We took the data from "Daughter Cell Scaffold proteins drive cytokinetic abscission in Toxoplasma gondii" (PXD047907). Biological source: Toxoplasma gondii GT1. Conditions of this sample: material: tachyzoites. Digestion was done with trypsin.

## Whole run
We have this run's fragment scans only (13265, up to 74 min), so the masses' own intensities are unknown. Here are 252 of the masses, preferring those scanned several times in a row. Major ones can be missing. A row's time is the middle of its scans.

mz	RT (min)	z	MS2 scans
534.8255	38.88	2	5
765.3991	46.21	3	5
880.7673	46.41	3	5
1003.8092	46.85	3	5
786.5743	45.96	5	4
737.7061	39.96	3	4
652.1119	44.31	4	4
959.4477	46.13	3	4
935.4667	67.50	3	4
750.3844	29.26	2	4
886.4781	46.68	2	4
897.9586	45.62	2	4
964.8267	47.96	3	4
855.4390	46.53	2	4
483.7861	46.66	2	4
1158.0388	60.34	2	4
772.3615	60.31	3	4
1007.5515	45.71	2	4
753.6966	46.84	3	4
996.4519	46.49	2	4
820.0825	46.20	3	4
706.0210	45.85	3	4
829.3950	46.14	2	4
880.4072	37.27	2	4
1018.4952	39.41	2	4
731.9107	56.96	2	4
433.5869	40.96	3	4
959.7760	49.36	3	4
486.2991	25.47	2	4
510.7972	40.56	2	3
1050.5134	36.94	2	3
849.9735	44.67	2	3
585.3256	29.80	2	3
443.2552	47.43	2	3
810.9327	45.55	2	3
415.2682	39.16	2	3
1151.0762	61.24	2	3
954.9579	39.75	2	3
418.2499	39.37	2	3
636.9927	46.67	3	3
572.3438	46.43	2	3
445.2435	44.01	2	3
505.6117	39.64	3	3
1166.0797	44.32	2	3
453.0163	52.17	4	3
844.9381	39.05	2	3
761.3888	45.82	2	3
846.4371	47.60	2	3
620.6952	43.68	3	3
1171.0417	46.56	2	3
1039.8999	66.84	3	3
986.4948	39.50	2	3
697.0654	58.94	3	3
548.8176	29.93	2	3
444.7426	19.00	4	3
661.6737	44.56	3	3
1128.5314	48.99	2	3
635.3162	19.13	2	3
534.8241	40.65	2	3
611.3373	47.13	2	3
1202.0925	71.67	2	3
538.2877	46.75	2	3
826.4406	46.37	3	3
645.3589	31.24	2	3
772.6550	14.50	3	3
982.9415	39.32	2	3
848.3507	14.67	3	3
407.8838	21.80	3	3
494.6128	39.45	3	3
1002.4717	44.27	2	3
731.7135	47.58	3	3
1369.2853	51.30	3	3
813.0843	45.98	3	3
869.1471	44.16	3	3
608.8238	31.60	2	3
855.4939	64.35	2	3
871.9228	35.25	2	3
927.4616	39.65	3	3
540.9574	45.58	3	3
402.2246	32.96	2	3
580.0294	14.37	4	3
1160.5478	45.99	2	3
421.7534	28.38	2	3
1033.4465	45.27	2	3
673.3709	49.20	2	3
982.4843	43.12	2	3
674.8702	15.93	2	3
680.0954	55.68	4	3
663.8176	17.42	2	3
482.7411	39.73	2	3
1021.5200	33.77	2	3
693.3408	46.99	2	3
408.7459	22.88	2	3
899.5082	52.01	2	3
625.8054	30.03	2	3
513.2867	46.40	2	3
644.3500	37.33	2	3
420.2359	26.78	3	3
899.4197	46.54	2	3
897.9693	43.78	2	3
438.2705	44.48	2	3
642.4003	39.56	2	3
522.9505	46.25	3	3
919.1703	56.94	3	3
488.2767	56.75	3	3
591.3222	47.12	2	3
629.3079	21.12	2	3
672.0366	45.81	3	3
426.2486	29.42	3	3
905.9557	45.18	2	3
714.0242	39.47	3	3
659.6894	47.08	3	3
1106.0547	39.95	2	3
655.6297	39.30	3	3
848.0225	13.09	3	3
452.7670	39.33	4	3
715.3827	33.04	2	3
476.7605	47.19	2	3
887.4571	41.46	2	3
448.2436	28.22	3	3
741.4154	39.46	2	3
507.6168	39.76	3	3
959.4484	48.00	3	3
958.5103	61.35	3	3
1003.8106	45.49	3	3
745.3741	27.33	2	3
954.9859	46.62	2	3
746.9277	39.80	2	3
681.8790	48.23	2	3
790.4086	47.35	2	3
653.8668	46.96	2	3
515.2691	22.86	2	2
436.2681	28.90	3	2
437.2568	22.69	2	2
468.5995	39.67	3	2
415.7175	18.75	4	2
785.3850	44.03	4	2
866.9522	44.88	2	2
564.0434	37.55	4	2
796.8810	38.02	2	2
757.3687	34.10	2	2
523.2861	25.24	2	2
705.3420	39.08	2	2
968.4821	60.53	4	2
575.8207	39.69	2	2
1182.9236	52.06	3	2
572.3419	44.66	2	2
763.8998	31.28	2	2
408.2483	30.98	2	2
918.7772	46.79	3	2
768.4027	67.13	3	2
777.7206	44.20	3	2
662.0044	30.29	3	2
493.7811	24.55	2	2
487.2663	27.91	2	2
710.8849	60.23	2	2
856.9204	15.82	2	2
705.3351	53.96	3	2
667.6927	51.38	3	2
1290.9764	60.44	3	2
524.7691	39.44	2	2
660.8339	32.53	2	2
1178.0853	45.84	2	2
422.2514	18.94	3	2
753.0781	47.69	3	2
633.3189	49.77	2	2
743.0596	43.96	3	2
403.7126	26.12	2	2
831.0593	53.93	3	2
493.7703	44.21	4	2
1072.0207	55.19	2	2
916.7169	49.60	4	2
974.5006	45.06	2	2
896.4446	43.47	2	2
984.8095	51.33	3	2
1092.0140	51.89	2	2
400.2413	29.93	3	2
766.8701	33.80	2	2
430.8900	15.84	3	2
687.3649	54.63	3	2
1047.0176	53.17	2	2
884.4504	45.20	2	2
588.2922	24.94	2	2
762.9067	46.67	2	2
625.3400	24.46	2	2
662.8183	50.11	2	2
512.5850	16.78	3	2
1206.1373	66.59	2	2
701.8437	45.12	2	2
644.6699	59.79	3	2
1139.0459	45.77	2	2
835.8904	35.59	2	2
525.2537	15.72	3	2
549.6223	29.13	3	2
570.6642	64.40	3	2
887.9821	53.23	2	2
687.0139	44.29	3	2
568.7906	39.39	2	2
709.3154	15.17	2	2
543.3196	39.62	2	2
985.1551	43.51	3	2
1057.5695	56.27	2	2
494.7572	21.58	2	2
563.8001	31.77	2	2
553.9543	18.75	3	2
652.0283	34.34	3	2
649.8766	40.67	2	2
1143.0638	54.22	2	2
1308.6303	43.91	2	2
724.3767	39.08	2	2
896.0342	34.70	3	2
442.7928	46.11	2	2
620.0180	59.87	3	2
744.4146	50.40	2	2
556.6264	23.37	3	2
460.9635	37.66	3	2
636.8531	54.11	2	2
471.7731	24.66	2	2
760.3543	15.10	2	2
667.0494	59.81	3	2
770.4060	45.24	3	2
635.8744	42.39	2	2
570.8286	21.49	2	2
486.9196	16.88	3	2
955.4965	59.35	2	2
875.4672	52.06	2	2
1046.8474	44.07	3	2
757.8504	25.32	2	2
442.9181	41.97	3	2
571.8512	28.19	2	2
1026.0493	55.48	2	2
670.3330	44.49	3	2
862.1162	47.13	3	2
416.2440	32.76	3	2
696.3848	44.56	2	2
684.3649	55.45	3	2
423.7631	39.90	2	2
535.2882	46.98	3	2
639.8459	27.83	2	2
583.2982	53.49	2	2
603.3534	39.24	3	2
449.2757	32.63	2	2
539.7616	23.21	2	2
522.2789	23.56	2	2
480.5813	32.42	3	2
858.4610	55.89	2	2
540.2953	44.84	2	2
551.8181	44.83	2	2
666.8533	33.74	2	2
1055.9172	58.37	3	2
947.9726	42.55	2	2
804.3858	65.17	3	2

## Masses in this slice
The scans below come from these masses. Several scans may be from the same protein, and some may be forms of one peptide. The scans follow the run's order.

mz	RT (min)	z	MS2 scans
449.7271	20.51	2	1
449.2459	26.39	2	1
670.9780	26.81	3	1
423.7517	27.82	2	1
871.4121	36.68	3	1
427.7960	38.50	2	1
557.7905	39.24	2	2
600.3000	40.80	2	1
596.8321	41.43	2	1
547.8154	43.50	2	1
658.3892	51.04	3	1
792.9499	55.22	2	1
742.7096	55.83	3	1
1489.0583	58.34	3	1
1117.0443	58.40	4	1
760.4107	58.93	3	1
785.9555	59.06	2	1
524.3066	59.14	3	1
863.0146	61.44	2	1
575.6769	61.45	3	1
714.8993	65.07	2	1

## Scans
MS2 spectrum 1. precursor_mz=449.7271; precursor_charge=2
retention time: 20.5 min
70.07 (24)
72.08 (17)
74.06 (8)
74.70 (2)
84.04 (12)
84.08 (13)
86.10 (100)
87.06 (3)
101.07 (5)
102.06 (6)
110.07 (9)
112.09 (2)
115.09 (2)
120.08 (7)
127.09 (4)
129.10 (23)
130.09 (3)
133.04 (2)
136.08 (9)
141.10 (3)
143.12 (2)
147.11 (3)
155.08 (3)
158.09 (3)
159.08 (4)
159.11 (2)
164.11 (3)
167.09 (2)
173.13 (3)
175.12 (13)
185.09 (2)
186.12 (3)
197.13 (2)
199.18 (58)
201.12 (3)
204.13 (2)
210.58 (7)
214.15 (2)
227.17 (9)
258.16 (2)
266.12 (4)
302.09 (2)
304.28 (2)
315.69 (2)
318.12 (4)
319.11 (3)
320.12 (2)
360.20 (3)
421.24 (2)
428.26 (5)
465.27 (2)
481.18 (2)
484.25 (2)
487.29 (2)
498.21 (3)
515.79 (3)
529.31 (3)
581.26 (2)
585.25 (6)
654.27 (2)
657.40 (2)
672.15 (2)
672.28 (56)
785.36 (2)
Peptide: LISSYC[Carbamidomethyl]R
How sure: very high, 99%
What each peak is: 175.12 -> y1, 498.21 -> y3, 585.25 -> y4, 672.28 -> y5, 785.36 -> y6, 227.17 -> b2, 158.09 -> y1-17, 318.12 -> y2-17, 481.18 -> y3-17, 654.27 -> y5-18, 199.18 -> a2, 173.13 -> int. IS-28, 201.12 -> int. IS, 86.10 -> Imm-L/I, 112.09 -> Imm-R-17, 133.04 -> Imm-C(cam), 136.08 -> Imm-Y

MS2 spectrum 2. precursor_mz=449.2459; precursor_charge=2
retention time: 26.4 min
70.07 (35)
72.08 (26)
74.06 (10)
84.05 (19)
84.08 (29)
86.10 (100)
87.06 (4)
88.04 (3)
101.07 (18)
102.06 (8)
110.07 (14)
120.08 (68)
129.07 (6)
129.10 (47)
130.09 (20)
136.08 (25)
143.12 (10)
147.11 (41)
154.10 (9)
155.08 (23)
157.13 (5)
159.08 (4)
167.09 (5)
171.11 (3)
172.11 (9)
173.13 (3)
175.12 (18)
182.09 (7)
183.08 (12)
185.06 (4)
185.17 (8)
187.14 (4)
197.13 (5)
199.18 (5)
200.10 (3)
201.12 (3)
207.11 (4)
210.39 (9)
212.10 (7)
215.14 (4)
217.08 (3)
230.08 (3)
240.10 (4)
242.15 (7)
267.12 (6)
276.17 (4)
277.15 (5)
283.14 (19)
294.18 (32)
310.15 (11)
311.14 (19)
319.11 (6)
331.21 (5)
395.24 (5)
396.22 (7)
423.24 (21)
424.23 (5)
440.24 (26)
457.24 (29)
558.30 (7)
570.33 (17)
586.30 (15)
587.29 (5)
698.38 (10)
Peptide: QAGAIYFK
How sure: very high, 99%
What each peak is: 147.11 -> y1, 294.18 -> y2, 457.24 -> y3, 570.33 -> y4, 698.38 -> y6, 200.10 -> b2, 129.10 -> y1-18, 130.09 -> y1-17, 276.17 -> y2-18, 277.15 -> y2-17, 182.09 -> b2-18, 183.08 -> b2-17, 240.10 -> b3-17, 310.15 -> b4-18, 311.14 -> b4-17, 423.24 -> b5-18, 586.30 -> b6-18, 101.07 -> a1, 172.11 -> a2, 440.24 -> precursor-18^2+, 129.07 -> int. AG, 242.15 -> int. GAI, 84.05 -> Imm-Q-17, 84.08 -> Imm-K-17, 86.10 -> Imm-L/I, 120.08 -> Imm-F, 136.08 -> Imm-Y

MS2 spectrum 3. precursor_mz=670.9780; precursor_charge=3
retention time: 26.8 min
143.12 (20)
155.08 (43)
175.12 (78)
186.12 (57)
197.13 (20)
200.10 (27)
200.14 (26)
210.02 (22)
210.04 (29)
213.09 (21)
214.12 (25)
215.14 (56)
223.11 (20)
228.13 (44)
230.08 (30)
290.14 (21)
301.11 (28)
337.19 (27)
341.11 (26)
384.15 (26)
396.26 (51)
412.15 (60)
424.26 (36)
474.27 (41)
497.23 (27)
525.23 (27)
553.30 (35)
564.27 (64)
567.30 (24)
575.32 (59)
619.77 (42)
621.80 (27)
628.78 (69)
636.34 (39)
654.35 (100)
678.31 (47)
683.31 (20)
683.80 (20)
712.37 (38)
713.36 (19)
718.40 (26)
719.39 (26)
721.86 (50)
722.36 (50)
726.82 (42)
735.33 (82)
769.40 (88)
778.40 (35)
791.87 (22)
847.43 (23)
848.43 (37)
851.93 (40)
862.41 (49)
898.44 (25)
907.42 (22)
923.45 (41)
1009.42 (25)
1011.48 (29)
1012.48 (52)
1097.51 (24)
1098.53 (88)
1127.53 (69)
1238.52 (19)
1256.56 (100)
Peptide: GAADNINVEDNEGHTALDR
How sure: very high, 99%
What each peak is: 175.12 -> y1, 290.14 -> y2, 474.27 -> y4, 575.32 -> y5, 712.37 -> y6, 769.40 -> y7, 898.44 -> y8, 1012.48 -> y9, 1127.53 -> y10, 1256.56 -> y11, 628.78 -> y11^2+, 678.31 -> y12^2+, 735.33 -> y13^2+, 791.87 -> y14^2+, 200.10 -> b3, 1238.52 -> y11-18, 619.77 -> y11-18^2+, 726.82 -> y13-17^2+, 412.15 -> b5-17, 525.23 -> b6-17, 301.11 -> int. ADN

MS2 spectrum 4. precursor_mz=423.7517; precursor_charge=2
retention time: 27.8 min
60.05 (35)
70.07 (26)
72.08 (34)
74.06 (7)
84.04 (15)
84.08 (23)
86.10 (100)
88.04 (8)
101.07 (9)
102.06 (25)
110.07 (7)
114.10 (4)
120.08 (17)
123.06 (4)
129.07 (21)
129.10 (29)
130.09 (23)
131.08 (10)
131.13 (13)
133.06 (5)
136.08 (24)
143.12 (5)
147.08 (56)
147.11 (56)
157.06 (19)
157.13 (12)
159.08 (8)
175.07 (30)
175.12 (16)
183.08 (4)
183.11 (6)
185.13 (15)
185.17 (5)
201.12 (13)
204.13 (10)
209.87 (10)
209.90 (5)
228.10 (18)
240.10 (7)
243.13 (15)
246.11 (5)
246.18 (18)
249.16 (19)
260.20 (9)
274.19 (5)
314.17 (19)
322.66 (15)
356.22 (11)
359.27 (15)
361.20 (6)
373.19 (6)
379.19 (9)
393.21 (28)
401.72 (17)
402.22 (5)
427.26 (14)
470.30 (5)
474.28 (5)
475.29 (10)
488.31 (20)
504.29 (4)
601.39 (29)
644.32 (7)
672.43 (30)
Peptide: SSALELVK
How sure: very high, 99%
What each peak is: 147.11 -> y1, 246.18 -> y2, 359.27 -> y3, 488.31 -> y4, 601.39 -> y5, 672.43 -> y6, 175.07 -> b2, 246.11 -> b3, 129.10 -> y1-18, 130.09 -> y1-17, 470.30 -> y4-18, 157.06 -> b2-18, 228.10 -> b3-18, 60.05 -> a1, 147.08 -> a2, 131.08 -> int. SA-28, 157.13 -> int. AL-28, 159.08 -> int. SA, 185.13 -> int. AL, 243.13 -> int. LE, 314.17 -> int. ALE, 356.22 -> int. LEL, 427.26 -> int. ALEL, 72.08 -> Imm-V, 84.04 -> Imm-E-18, 84.08 -> Imm-K-17, 86.10 -> Imm-L/I, 102.06 -> Imm-E

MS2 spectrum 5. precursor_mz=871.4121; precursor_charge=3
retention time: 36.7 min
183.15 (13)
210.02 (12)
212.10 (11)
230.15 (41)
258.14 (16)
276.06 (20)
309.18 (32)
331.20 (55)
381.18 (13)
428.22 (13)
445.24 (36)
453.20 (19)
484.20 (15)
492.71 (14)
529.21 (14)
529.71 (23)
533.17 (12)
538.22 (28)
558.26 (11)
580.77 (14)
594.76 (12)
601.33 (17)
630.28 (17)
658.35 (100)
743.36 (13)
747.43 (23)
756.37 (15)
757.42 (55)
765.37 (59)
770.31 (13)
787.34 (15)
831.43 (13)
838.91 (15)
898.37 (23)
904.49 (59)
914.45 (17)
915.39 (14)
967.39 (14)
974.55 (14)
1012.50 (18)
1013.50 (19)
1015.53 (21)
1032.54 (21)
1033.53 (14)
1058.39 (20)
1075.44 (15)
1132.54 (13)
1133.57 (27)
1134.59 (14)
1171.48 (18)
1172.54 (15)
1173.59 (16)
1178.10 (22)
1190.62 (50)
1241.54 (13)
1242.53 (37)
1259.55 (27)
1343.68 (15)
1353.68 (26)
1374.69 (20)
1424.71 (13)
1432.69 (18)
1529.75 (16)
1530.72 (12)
Peptide: QGSFHTEQC[Carbamidomethyl]LAYGTQFVGGVNPSK
How sure: very high, 99%
What each peak is: 331.20 -> y3, 445.24 -> y4, 601.33 -> y6, 658.35 -> y7, 757.42 -> y8, 904.49 -> y9, 1032.54 -> y10, 1190.62 -> y12, 1353.68 -> y13, 1424.71 -> y14, 787.34 -> b7, 915.39 -> b8, 1075.44 -> b9, 538.22 -> b9^2+, 594.76 -> b10^2+, 1259.55 -> b11, 630.28 -> b11^2+, 428.22 -> y4-17, 1015.53 -> y10-17, 1173.59 -> y12-17, 770.31 -> b7-17, 898.37 -> b8-17, 1058.39 -> b9-17, 529.21 -> b9-18^2+, 529.71 -> b9-17^2+, 1171.48 -> b10-17, 1241.54 -> b11-18, 1242.53 -> b11-17, 212.10 -> int. NP

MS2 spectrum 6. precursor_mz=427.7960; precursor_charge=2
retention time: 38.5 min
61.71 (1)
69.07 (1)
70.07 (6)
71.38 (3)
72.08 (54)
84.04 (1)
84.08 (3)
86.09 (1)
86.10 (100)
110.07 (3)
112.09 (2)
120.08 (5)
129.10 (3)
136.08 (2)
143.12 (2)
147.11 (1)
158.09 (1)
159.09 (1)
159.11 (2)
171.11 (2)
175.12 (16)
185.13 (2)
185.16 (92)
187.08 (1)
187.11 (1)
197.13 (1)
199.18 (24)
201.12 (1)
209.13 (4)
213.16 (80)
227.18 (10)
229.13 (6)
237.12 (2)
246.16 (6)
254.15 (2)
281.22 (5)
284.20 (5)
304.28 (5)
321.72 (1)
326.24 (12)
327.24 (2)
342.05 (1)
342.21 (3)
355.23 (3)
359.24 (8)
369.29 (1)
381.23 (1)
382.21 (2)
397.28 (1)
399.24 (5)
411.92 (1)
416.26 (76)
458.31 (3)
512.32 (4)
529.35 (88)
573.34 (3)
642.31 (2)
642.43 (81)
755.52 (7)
Peptide: VLILGLAR
How sure: very high, 98%
What each peak is: 175.12 -> y1, 246.16 -> y2, 359.24 -> y3, 416.26 -> y4, 529.35 -> y5, 642.43 -> y6, 321.72 -> y6^2+, 755.52 -> y7, 213.16 -> b2, 326.24 -> b3, 158.09 -> y1-17, 229.13 -> y2-17, 342.21 -> y3-17, 399.24 -> y4-17, 512.32 -> y5-17, 185.16 -> a2, 143.12 -> int. LG-28, 171.11 -> int. LG, 185.13 -> int. LA, 199.18 -> int. LI-28, 227.18 -> int. LI, 284.20 -> int. ILG, 355.23 -> int. LGLA, 397.28 -> int. LILG, 72.08 -> Imm-V, 86.10 -> Imm-L/I, 112.09 -> Imm-R-17

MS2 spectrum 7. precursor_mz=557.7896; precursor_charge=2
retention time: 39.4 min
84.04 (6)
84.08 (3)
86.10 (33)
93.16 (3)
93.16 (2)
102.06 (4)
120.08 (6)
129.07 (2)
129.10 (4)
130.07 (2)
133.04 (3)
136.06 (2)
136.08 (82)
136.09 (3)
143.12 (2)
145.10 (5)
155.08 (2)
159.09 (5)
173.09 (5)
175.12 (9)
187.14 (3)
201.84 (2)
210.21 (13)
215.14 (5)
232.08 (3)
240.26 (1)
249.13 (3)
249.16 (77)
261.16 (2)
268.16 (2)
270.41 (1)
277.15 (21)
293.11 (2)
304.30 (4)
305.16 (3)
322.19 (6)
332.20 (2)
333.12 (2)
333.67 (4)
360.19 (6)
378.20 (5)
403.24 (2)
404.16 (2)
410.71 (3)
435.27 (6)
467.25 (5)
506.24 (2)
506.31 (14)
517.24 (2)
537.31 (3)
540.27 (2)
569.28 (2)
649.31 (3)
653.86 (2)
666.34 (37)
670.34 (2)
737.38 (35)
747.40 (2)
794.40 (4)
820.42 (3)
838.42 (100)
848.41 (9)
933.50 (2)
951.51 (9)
Peptide: YLTAC[Carbamidomethyl]ALFR
How sure: very high, 99%
What each peak is: 175.12 -> y1, 322.19 -> y2, 435.27 -> y3, 506.31 -> y4, 666.34 -> y5, 333.67 -> y5^2+, 737.38 -> y6, 838.42 -> y7, 951.51 -> y8, 277.15 -> b2, 378.20 -> b3, 305.16 -> y2-17, 649.31 -> y5-17, 410.71 -> y7-18^2+, 933.50 -> y8-18, 467.25 -> y8-18^2+, 360.19 -> b3-18, 249.16 -> a2, 145.10 -> int. TA-28, 155.08 -> int. TA-18, 173.09 -> int. TA, 187.14 -> int. LT-28, 215.14 -> int. LT, 232.08 -> int. AC[Carbamidomethyl], 261.16 -> int. LF, 332.20 -> int. ALF, 86.10 -> Imm-L/I, 120.08 -> Imm-F, 133.04 -> Imm-C(cam), 136.08 -> Imm-Y

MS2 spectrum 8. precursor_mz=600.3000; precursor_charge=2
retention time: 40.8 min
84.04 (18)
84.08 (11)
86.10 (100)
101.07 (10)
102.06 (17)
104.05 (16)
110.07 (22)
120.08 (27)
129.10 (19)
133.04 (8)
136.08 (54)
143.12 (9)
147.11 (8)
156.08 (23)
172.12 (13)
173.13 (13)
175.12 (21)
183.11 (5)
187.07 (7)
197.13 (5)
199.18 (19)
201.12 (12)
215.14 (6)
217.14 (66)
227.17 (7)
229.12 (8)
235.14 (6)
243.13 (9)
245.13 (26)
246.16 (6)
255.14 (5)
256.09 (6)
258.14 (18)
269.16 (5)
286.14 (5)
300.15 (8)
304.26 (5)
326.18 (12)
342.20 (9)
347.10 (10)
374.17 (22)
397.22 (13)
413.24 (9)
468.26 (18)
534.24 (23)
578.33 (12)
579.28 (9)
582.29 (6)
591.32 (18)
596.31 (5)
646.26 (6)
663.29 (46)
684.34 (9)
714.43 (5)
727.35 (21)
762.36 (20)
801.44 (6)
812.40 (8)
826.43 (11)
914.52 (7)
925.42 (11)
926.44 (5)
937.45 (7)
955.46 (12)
Peptide: MLEVMQAAGLH
How sure: very high, 99%
What each peak is: 156.08 -> y1, 269.16 -> y2, 326.18 -> y3, 397.22 -> y4, 468.26 -> y5, 596.31 -> y6, 727.35 -> y7, 826.43 -> y8, 955.46 -> y9, 245.13 -> b2, 374.17 -> b3, 579.28 -> y6-17, 937.45 -> y9-18, 217.14 -> a2, 201.12 -> int. EV-28, 215.14 -> int. LE-28, 229.12 -> int. EV, 243.13 -> int. LE, 342.20 -> int. LEV, 84.04 -> Imm-E-18, 86.10 -> Imm-L/I, 101.07 -> Imm-Q, 102.06 -> Imm-E, 104.05 -> Imm-M, 110.07 -> Imm-H

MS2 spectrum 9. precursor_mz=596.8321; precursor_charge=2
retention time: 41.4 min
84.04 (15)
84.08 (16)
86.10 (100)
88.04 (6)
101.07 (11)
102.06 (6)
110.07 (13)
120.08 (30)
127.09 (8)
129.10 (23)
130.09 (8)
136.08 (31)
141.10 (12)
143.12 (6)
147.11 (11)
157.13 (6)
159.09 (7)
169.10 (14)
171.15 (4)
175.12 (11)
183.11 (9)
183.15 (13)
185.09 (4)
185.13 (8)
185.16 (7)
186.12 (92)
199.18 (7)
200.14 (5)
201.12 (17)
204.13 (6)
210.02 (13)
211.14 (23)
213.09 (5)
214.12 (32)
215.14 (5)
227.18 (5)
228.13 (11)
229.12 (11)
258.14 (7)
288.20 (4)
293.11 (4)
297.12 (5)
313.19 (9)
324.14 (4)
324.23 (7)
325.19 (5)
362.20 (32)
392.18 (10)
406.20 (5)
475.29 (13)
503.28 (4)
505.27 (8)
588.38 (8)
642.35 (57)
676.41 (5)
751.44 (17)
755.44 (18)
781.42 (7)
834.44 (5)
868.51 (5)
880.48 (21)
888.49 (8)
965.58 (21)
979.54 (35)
Peptide: NVVEYLISQK
How sure: very high, 99%
What each peak is: 147.11 -> y1, 362.20 -> y3, 475.29 -> y4, 751.44 -> y6, 880.48 -> y7, 979.54 -> y8, 214.12 -> b2, 313.19 -> b3, 129.10 -> y1-18, 130.09 -> y1-17, 258.14 -> y2-17, 186.12 -> a2, 183.11 -> int. IS-18, 199.18 -> int. LI-28, 201.12 -> int. IS, 227.18 -> int. LI, 229.12 -> int. VE, 293.11 -> int. EY, 392.18 -> int. VEY, 406.20 -> int. EYL, 505.27 -> int. VEYL, 84.04 -> Imm-E-18, 84.08 -> Imm-K-17, 86.10 -> Imm-L/I, 101.07 -> Imm-Q, 102.06 -> Imm-E, 136.08 -> Imm-Y
Probably mixed in: INPLLPLEQR, charge 2, m/z 596.86; its peaks: 175.12 -> y1, 228.13 -> b2, 325.19 -> b3, 642.35 -> y5, 755.44 -> y6, 965.58 -> y8

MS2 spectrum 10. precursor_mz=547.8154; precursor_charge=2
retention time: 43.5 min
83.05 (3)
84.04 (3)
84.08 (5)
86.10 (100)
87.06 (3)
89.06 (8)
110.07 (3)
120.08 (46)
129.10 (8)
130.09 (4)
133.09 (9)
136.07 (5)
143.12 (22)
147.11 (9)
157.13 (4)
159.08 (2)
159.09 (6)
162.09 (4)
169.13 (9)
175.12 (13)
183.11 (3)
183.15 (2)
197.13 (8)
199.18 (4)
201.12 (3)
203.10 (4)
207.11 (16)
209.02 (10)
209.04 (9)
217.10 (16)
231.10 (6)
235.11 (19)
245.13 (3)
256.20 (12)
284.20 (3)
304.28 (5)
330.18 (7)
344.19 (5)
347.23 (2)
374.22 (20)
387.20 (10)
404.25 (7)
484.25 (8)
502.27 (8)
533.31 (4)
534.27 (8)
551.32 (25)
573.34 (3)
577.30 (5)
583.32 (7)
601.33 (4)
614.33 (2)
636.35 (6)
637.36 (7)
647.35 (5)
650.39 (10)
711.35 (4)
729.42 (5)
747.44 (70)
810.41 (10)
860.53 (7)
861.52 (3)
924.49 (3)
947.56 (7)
Peptide: FSLPVFGTVK
How sure: very high, 99%
What each peak is: 147.11 -> y1, 347.23 -> y3, 404.25 -> y4, 551.32 -> y5, 650.39 -> y6, 747.44 -> y7, 374.22 -> y7^2+, 860.53 -> y8, 947.56 -> y9, 235.11 -> b2, 129.10 -> y1-18, 130.09 -> y1-17, 533.31 -> y5-18, 729.42 -> y7-18, 217.10 -> b2-18, 330.18 -> b3-18, 207.11 -> a2, 159.08 -> int. GT, 169.13 -> int. PV-28, 183.11 -> int. SL-18, 197.13 -> int. PV, 201.12 -> int. SL, 502.27 -> int. PVFGT, 601.33 -> int. PVFGTV, 84.08 -> Imm-K-17, 86.10 -> Imm-L/I, 120.08 -> Imm-F

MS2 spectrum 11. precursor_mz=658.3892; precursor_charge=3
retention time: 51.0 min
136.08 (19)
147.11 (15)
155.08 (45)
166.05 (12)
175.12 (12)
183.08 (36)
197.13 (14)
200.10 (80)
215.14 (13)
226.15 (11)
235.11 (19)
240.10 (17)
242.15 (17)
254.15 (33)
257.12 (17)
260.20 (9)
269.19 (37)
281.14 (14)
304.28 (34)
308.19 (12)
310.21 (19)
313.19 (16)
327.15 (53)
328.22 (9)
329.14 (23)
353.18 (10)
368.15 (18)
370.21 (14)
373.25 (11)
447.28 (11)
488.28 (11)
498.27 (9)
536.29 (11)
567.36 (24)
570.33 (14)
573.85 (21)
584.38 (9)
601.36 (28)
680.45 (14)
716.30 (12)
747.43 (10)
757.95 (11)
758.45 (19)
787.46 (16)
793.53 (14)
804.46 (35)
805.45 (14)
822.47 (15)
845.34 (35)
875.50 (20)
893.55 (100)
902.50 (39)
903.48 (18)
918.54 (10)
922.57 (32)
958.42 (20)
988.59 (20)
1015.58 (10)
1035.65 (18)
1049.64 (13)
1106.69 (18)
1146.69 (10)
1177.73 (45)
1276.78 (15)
Peptide: AQLQQQVAALEILHAVLK
How sure: very high, 99%
What each peak is: 147.11 -> y1, 260.20 -> y2, 567.36 -> y5, 680.45 -> y6, 793.53 -> y7, 922.57 -> y8, 1035.65 -> y9, 1106.69 -> y10, 1177.73 -> y11, 200.10 -> b2, 313.19 -> b3, 757.95 -> y14-18^2+, 758.45 -> y14-17^2+, 822.47 -> y15-17^2+, 183.08 -> b2-17, 242.15 -> int. VAA, 370.21 -> int. QLQ

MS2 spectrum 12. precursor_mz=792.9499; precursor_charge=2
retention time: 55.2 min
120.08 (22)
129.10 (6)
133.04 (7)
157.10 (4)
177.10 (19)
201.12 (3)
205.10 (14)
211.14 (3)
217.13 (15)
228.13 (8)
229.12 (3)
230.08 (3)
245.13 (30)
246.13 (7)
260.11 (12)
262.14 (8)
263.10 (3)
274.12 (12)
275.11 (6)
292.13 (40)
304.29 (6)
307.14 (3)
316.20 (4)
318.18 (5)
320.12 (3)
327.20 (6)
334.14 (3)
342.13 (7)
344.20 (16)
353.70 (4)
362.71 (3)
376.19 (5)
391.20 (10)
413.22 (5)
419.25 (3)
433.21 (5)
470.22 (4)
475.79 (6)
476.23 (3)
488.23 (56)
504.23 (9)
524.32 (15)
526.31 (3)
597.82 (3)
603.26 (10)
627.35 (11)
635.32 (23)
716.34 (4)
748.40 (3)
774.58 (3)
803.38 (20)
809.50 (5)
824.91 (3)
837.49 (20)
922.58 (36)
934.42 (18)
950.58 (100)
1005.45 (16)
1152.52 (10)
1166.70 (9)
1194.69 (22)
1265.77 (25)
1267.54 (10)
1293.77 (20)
Peptide: RGVNVTPLLPFVC[Carbamidomethyl]L
How sure: very high, 99%
What each peak is: 292.13 -> y2, 391.20 -> y3, 635.32 -> y5, 748.40 -> y6, 526.31 -> b5, 627.35 -> b6, 362.71 -> b7^2+, 837.49 -> b8, 419.25 -> b8^2+, 950.58 -> b9, 475.79 -> b9^2+, 524.32 -> b10^2+, 1194.69 -> b11, 1293.77 -> b12, 274.12 -> y2-18, 353.70 -> b7-18^2+, 809.50 -> a8, 922.58 -> a9, 1166.70 -> a11, 1265.77 -> a12, 344.20 -> int. PFV, 504.23 -> int. PFVC[Carbamidomethyl], 120.08 -> Imm-F, 133.04 -> Imm-C(cam)
Probably mixed in: GFLDFAMSIDPEDK, charge 2, m/z 792.86; its peaks: 205.10 -> b2, 262.14 -> y2, 318.18 -> b3, 433.21 -> b4, 488.23 -> y4, 603.26 -> y5, 716.34 -> y6, 803.38 -> y7, 934.42 -> y8, 1005.45 -> y9, 1152.52 -> y10, 1267.54 -> y11

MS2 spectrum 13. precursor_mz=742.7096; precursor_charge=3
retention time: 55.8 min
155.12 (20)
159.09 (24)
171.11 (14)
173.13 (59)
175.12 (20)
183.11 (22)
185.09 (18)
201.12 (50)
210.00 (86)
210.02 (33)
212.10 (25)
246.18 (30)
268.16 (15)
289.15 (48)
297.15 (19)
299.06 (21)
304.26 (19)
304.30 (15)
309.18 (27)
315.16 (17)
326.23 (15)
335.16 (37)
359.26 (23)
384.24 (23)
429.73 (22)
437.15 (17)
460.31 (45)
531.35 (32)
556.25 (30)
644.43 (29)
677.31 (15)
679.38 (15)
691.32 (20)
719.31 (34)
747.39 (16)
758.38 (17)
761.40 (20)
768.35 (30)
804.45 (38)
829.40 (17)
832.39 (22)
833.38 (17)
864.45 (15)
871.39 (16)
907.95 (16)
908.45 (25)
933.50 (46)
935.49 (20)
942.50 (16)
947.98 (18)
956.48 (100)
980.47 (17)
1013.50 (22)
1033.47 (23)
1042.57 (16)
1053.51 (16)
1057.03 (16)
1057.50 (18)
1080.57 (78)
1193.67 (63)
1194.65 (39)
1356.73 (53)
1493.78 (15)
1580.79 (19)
Peptide: LSNPSFSHYLFEC[Carbamidomethyl]LATLVK
How sure: very high, 99%
What each peak is: 246.18 -> y2, 359.26 -> y3, 460.31 -> y4, 531.35 -> y5, 644.43 -> y6, 804.45 -> y7, 933.50 -> y8, 1080.57 -> y9, 1193.67 -> y10, 1356.73 -> y11, 1493.78 -> y12, 747.39 -> y12^2+, 1580.79 -> y13, 864.45 -> y14^2+, 907.95 -> y15^2+, 956.48 -> y16^2+, 1013.50 -> y17^2+, 1057.03 -> y18^2+, 201.12 -> b2, 315.16 -> b3, 1033.47 -> b9, 947.98 -> y16-17^2+, 183.11 -> b2-18, 297.15 -> b3-18, 173.13 -> a2, 185.09 -> int. PS, 212.10 -> int. NP, 437.15 -> int. FEC[Carbamidomethyl], 556.25 -> int. PSFSH, 719.31 -> int. PSFSHY, 908.45 -> y15^2+ isotope

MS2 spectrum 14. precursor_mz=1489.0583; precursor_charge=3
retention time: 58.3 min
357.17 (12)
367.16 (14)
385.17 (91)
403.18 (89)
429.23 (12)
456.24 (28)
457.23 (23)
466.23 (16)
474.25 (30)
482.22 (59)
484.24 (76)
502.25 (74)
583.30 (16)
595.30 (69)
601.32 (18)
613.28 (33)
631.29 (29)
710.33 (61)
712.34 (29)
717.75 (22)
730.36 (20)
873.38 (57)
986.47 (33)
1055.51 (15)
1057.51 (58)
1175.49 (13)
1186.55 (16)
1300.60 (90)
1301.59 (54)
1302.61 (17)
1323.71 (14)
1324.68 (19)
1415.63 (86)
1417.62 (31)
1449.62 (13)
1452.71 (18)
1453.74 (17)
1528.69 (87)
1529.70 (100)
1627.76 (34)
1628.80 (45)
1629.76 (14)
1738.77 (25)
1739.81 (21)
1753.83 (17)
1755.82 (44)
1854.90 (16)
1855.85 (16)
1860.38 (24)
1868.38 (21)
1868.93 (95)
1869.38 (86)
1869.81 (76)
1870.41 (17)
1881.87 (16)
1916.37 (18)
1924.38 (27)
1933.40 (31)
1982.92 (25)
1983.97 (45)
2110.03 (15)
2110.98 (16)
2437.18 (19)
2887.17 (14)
Peptide: VSDTVVEPYNATLSVHQLVENADEVQVIDNEALYDIC[Carbamidomethyl]FR
How sure: high, 90%
What each peak is: 482.22 -> y3, 595.30 -> y4, 710.33 -> y5, 873.38 -> y6, 986.47 -> y7, 1057.51 -> y8, 1186.55 -> y9, 1300.60 -> y10, 1415.63 -> y11, 1528.69 -> y12, 1627.76 -> y13, 1755.82 -> y14, 1854.90 -> y15, 1983.97 -> y16, 1868.38 -> y32^2+, 403.18 -> b4, 502.25 -> b5, 601.32 -> b6, 730.36 -> b7, 1924.38 -> y33-17^2+, 385.17 -> b4-18, 484.24 -> b5-18, 583.30 -> b6-18, 712.34 -> b7-18, 1869.38 -> b34-18^2+, 474.25 -> a5, 357.17 -> int. EVQ, 429.23 -> int. TVVE, 456.24 -> int. LVEN, 1529.70 -> y12 isotope

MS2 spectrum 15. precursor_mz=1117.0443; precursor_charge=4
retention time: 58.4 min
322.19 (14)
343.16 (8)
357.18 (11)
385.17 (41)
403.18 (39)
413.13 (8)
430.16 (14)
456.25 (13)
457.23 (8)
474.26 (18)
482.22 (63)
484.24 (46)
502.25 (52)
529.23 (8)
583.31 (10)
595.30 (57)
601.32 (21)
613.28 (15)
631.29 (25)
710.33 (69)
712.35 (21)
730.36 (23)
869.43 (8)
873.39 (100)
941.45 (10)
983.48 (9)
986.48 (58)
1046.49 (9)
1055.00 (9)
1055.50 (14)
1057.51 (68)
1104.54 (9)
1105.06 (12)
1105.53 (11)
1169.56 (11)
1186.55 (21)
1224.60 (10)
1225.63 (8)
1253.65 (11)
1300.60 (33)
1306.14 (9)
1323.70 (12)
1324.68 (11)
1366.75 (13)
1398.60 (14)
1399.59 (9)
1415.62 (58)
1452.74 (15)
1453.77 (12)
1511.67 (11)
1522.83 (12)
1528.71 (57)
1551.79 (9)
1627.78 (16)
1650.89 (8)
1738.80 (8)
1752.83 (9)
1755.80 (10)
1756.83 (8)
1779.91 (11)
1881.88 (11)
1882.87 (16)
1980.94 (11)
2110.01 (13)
The same neutral mass as scan 14, in a different charge state and at about the same time. Shared peaks include scan 14's y6, y7, y8, y9, y10, y11, y12 and y13.
Peptide: VSDTVVEPYNATLSVHQLVENADEVQVIDNEALYDIC[Carbamidomethyl]FR
How sure: very high, 99%
What each peak is: 322.19 -> y2, 482.22 -> y3, 595.30 -> y4, 710.33 -> y5, 873.39 -> y6, 986.48 -> y7, 1057.51 -> y8, 1186.55 -> y9, 1300.60 -> y10, 1415.62 -> y11, 1528.71 -> y12, 1627.78 -> y13, 403.18 -> b4, 502.25 -> b5, 601.32 -> b6, 730.36 -> b7, 1306.14 -> b24^2+, 1398.60 -> y11-17, 1511.67 -> y12-17, 1738.80 -> y14-17, 385.17 -> b4-18, 484.24 -> b5-18, 583.31 -> b6-18, 712.35 -> b7-18, 474.26 -> a5, 343.16 -> int. VEN, 357.18 -> int. EVQ, 430.16 -> int. ENAD, 456.25 -> int. LVEN

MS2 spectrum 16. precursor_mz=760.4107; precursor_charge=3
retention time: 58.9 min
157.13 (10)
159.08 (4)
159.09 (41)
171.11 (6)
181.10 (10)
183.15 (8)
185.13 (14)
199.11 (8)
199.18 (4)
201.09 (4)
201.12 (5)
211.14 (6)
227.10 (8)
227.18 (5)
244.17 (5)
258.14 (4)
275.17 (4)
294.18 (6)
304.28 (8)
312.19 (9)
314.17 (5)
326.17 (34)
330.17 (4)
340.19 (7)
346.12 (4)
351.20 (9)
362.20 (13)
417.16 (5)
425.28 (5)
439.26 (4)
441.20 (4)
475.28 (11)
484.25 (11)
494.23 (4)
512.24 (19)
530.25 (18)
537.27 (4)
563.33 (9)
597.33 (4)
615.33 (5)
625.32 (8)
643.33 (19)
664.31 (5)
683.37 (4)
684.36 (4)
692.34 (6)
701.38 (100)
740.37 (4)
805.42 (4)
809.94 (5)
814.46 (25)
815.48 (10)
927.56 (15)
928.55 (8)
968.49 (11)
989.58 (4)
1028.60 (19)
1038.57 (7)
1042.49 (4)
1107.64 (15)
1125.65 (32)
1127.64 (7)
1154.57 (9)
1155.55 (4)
Peptide: IAETDLPLDWPTLLPELSQK
How sure: very high, 99%
What each peak is: 275.17 -> y2, 362.20 -> y3, 475.28 -> y4, 701.38 -> y6, 351.20 -> y6^2+, 814.46 -> y7, 927.56 -> y8, 1028.60 -> y9, 1125.65 -> y10, 563.33 -> y10^2+, 185.13 -> b2, 314.17 -> b3, 530.25 -> b5, 643.33 -> b6, 740.37 -> b7, 968.49 -> b9, 1154.57 -> b10, 258.14 -> y2-17, 683.37 -> y6-18, 684.36 -> y6-17, 1107.64 -> y10-18, 809.94 -> y14-18^2+, 512.24 -> b5-18, 625.32 -> b6-18, 157.13 -> a2, 615.33 -> a6, 171.11 -> int. PT-28, 181.10 -> int. PT-18, 183.15 -> int. LP-28, 199.11 -> int. PT, 199.18 -> int. LL-28, 201.09 -> int. AE, 201.12 -> int. LS, 211.14 -> int. LP, 227.10 -> int. PE, 227.18 -> int. LL, 294.18 -> int. PTL-18, 312.19 -> int. PTL, 326.17 -> int. DLP, 330.17 -> int. TDL, 340.19 -> int. LPE, 346.12 -> int. ETD, 417.16 -> int. AETD, 425.28 -> int. PTLL, 439.26 -> int. DLPL, 159.09 -> Imm-W

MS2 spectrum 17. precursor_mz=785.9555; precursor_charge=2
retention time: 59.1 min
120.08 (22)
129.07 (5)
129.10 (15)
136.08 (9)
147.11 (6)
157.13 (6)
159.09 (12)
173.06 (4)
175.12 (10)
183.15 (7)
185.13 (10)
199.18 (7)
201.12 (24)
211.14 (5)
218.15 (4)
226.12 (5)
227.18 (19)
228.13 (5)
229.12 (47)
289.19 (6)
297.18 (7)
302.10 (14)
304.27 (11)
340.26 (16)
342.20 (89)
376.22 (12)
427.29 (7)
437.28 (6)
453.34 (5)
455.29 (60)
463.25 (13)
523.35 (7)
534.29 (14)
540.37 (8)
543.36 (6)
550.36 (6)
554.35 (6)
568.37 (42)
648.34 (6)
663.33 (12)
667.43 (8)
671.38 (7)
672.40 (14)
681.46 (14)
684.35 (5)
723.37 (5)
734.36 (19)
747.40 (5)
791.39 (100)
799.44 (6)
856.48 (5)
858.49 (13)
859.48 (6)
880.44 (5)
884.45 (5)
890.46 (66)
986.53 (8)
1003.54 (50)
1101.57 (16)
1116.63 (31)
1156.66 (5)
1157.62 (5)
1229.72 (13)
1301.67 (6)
Peptide: DLLLLLVGAEASSAAK
How sure: very high, 99%
What each peak is: 147.11 -> y1, 218.15 -> y2, 289.19 -> y3, 376.22 -> y4, 463.25 -> y5, 534.29 -> y6, 663.33 -> y7, 734.36 -> y8, 791.39 -> y9, 890.46 -> y10, 1003.54 -> y11, 1116.63 -> y12, 1229.72 -> y13, 229.12 -> b2, 342.20 -> b3, 455.29 -> b4, 568.37 -> b5, 681.46 -> b6, 129.10 -> y1-18, 986.53 -> y11-17, 437.28 -> b4-18, 550.36 -> b5-18, 201.12 -> a2, 427.29 -> a4, 540.37 -> a5, 129.07 -> int. GA, 199.18 -> int. LL-28, 227.18 -> int. LL, 228.13 -> int. VGA, 340.26 -> int. LLL, 453.34 -> int. LLLL
Probably mixed in: LAVEGDVLNAATVDQWEAALLR, charge 3, m/z 785.42; its peaks: 175.12 -> y1, 185.13 -> b2, 543.36 -> y5, 672.40 -> y6, 684.35 -> b7, 858.49 -> y7, 1101.57 -> y9

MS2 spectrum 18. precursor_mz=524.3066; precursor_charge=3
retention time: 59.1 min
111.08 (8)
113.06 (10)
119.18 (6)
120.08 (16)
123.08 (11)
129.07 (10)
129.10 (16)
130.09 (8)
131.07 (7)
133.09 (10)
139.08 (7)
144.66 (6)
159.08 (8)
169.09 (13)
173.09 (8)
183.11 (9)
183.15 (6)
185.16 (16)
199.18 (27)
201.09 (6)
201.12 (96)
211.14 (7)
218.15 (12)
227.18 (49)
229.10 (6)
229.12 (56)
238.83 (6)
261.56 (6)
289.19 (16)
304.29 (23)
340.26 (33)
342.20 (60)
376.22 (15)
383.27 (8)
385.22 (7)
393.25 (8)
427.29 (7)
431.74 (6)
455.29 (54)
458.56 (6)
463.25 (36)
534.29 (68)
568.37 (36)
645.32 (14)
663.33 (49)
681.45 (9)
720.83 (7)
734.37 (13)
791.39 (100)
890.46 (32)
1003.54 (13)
Same neutral mass as scan 17, in a different charge state and at about the same time. Shared peaks include scan 17's y4, y5, y6, y7, y8, y9, y10 and y11.
Peptide: DLLLLLVGAEASSAAK
How sure: very high, 99%
What each peak is: 218.15 -> y2, 289.19 -> y3, 376.22 -> y4, 463.25 -> y5, 534.29 -> y6, 663.33 -> y7, 734.37 -> y8, 791.39 -> y9, 890.46 -> y10, 1003.54 -> y11, 229.12 -> b2, 342.20 -> b3, 455.29 -> b4, 568.37 -> b5, 681.45 -> b6, 129.10 -> y1-18, 130.09 -> y1-17, 645.32 -> y7-18, 201.12 -> a2, 427.29 -> a4, 129.07 -> int. GA, 159.08 -> int. AS, 173.09 -> int. AE-28, 199.18 -> int. LL-28, 201.09 -> int. AE, 227.18 -> int. LL, 340.26 -> int. LLL

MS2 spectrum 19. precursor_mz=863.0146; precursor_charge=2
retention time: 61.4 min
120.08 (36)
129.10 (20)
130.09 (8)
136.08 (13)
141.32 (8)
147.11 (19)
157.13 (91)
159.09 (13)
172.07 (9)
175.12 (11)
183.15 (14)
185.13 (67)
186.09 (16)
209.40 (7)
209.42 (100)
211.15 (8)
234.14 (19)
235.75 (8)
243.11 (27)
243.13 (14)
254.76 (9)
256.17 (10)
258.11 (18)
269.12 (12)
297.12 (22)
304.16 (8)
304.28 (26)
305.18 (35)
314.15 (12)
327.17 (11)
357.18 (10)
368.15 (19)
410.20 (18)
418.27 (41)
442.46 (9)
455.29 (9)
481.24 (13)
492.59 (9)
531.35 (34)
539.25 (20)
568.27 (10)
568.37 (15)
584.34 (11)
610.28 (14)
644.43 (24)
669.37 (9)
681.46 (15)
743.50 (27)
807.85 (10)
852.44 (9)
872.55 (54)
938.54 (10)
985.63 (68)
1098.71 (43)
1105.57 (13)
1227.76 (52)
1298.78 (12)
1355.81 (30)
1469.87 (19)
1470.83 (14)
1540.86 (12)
Peptide: AIANGAELLEVLLLASK
How sure: very high, 99%
What each peak is: 147.11 -> y1, 234.14 -> y2, 305.18 -> y3, 418.27 -> y4, 531.35 -> y5, 644.43 -> y6, 743.50 -> y7, 872.55 -> y8, 985.63 -> y9, 1098.71 -> y10, 1227.76 -> y11, 1298.78 -> y12, 1355.81 -> y13, 1469.87 -> y14, 185.13 -> b2, 256.17 -> b3, 129.10 -> y1-18, 130.09 -> y1-17, 410.20 -> b5-17, 481.24 -> b6-17, 610.28 -> b7-17, 157.13 -> a2, 172.07 -> int. NG, 186.09 -> int. AN, 243.11 -> int. ANG, 243.13 -> int. EL, 258.11 -> int. GAE, 314.15 -> int. ANGA

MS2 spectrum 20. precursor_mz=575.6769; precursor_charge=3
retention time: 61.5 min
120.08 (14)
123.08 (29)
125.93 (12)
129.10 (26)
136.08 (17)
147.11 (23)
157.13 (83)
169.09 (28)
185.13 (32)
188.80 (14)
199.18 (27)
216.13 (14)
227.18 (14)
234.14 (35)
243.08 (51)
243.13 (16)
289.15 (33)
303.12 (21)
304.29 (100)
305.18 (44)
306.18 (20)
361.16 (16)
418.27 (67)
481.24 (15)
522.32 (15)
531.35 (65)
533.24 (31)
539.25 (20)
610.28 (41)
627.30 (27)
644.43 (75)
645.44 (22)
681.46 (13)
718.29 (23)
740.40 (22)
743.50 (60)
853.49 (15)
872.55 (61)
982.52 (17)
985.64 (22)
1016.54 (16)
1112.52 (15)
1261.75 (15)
Same neutral mass as scan 19, in a different charge state and at about the same time. Recurring here: that scan's y2, y3, y4, y5, y6, y7, y8 and y9.
Peptide: AIANGAELLEVLLLASK
How sure: very high, 99%
What each peak is: 147.11 -> y1, 234.14 -> y2, 305.18 -> y3, 418.27 -> y4, 531.35 -> y5, 644.43 -> y6, 743.50 -> y7, 872.55 -> y8, 985.64 -> y9, 185.13 -> b2, 627.30 -> b7, 740.40 -> b8, 853.49 -> b9, 982.52 -> b10, 129.10 -> y1-18, 216.13 -> y2-18, 481.24 -> b6-17, 610.28 -> b7-17, 157.13 -> a2, 199.18 -> int. LL-28, 227.18 -> int. LL, 243.13 -> int. EL

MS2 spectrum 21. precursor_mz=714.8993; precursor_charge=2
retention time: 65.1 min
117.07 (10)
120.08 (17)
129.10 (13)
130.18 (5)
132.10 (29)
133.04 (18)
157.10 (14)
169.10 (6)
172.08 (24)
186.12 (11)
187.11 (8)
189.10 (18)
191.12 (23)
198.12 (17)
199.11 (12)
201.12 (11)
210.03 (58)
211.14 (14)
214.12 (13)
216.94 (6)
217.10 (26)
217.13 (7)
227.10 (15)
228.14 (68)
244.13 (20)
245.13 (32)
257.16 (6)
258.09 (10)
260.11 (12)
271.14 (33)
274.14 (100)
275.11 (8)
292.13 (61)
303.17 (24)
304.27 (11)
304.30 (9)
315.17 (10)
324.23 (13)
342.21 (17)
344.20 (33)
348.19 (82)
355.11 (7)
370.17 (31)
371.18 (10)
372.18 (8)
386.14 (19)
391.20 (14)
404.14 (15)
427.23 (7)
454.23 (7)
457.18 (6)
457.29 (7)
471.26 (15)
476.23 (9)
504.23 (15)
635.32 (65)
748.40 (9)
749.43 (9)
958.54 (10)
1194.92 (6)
Compared with scan 12, the neutral mass is about 156.10 Da lighter. Shared peaks include that scan's y2, y3, y5 and y6. Shifted by that mass: that scan's b6 to 471.26 (b5 here).
Peptide: GVNVTPLLPFVC[Carbamidomethyl]L
How sure: very high, 99%
What each peak is: 132.10 -> y1, 292.13 -> y2, 391.20 -> y3, 635.32 -> y5, 748.40 -> y6, 958.54 -> y8, 157.10 -> b2, 271.14 -> b3, 471.26 -> b5, 454.23 -> b5-17, 129.10 -> a2, 315.17 -> int. NVT, 324.23 -> int. PLL, 344.20 -> int. PFV, 504.23 -> int. PFVC[Carbamidomethyl], 120.08 -> Imm-F, 133.04 -> Imm-C(cam)

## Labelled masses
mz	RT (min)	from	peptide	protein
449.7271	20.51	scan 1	LISSYC[Carbamidomethyl]R	Importin-beta N-terminal domain-containing protein (S7VVD4)
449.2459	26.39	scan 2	QAGAIYFK	Importin-beta N-terminal domain-containing protein (S7VVD4)
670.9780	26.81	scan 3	GAADNINVEDNEGHTALDR	Ankyrin repeat-containing protein (A0A125YR37)
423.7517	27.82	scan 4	SSALELVK	Importin-beta N-terminal domain-containing protein (S7VVD4)
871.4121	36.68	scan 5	QGSFHTEQC[Carbamidomethyl]LAYGTQFVGGVNPSK	Succinate--CoA ligase [ADP-forming] subunit alpha, mitochondrial (A0A125YS59)
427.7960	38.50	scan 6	VLILGLAR	Importin-beta N-terminal domain-containing protein (S7VVD4)
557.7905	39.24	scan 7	YLTAC[Carbamidomethyl]ALFR	a variant or close relative of Tubulin beta chain (P10878)
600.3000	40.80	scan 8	MLEVMQAAGLH	Succinate--CoA ligase [ADP-forming] subunit alpha, mitochondrial (A0A125YS59)
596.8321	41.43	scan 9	NVVEYLISQK	Ankyrin repeat-containing protein (A0A125YR37)
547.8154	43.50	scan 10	FSLPVFGTVK	Succinate--CoA ligase [ADP-forming] subunit alpha, mitochondrial (A0A125YS59)
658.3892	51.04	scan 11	AQLQQQVAALEILHAVLK	Importin-beta N-terminal domain-containing protein (S7VVD4)
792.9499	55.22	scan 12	RGVNVTPLLPFVC[Carbamidomethyl]L	Importin-beta N-terminal domain-containing protein (S7VVD4)
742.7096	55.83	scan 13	LSNPSFSHYLFEC[Carbamidomethyl]LATLVK	Importin-beta N-terminal domain-containing protein (S7VVD4)
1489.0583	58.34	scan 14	VSDTVVEPYNATLSVHQLVENADEVQVIDNEALYDIC[Carbamidomethyl]FR	Tubulin beta chain (P10878)
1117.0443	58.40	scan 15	VSDTVVEPYNATLSVHQLVENADEVQVIDNEALYDIC[Carbamidomethyl]FR	Tubulin beta chain (P10878)
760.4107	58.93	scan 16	IAETDLPLDWPTLLPELSQK	Importin-beta N-terminal domain-containing protein (S7VVD4)
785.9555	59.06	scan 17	DLLLLLVGAEASSAAK	Importin-beta N-terminal domain-containing protein (S7VVD4)
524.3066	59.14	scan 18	DLLLLLVGAEASSAAK	Importin-beta N-terminal domain-containing protein (S7VVD4)
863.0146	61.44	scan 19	AIANGAELLEVLLLASK	Importin-beta N-terminal domain-containing protein (S7VVD4)
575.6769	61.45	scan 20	AIANGAELLEVLLLASK	Importin-beta N-terminal domain-containing protein (S7VVD4)
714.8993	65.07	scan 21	GVNVTPLLPFVC[Carbamidomethyl]L	Importin-beta N-terminal domain-containing protein (S7VVD4)

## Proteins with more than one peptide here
- Scans 1, 2, 4, 6, 11, 12, 13, 16, 17, 18, 19, 20 and 21: 11 peptides of Importin-beta N-terminal domain-containing protein (TGGT1_253730, S7VVD4). These scans cover residues 57-80, 132-151, 171-188, 246-262, 445-452, 680-698, 781-787, 918-925 and 1036-1049 of its 1049 residues.
- Scans 3 and 9: 2 peptides of Ankyrin repeat-containing protein (TGGT1_261710, A0A125YR37). These scans cover residues 55-64 and 99-117 of its 224 residues.
- Scans 5, 8 and 10: 3 peptides of Succinate--CoA ligase [ADP-forming] subunit alpha, mitochondrial (TGGT1_290600, A0A125YS59). These scans cover residues 50-73, 85-94 and 323-333 of its 333 residues.
- Scans 7, 14 and 15: 2 peptides of Tubulin beta chain (P10878) or of its close relatives.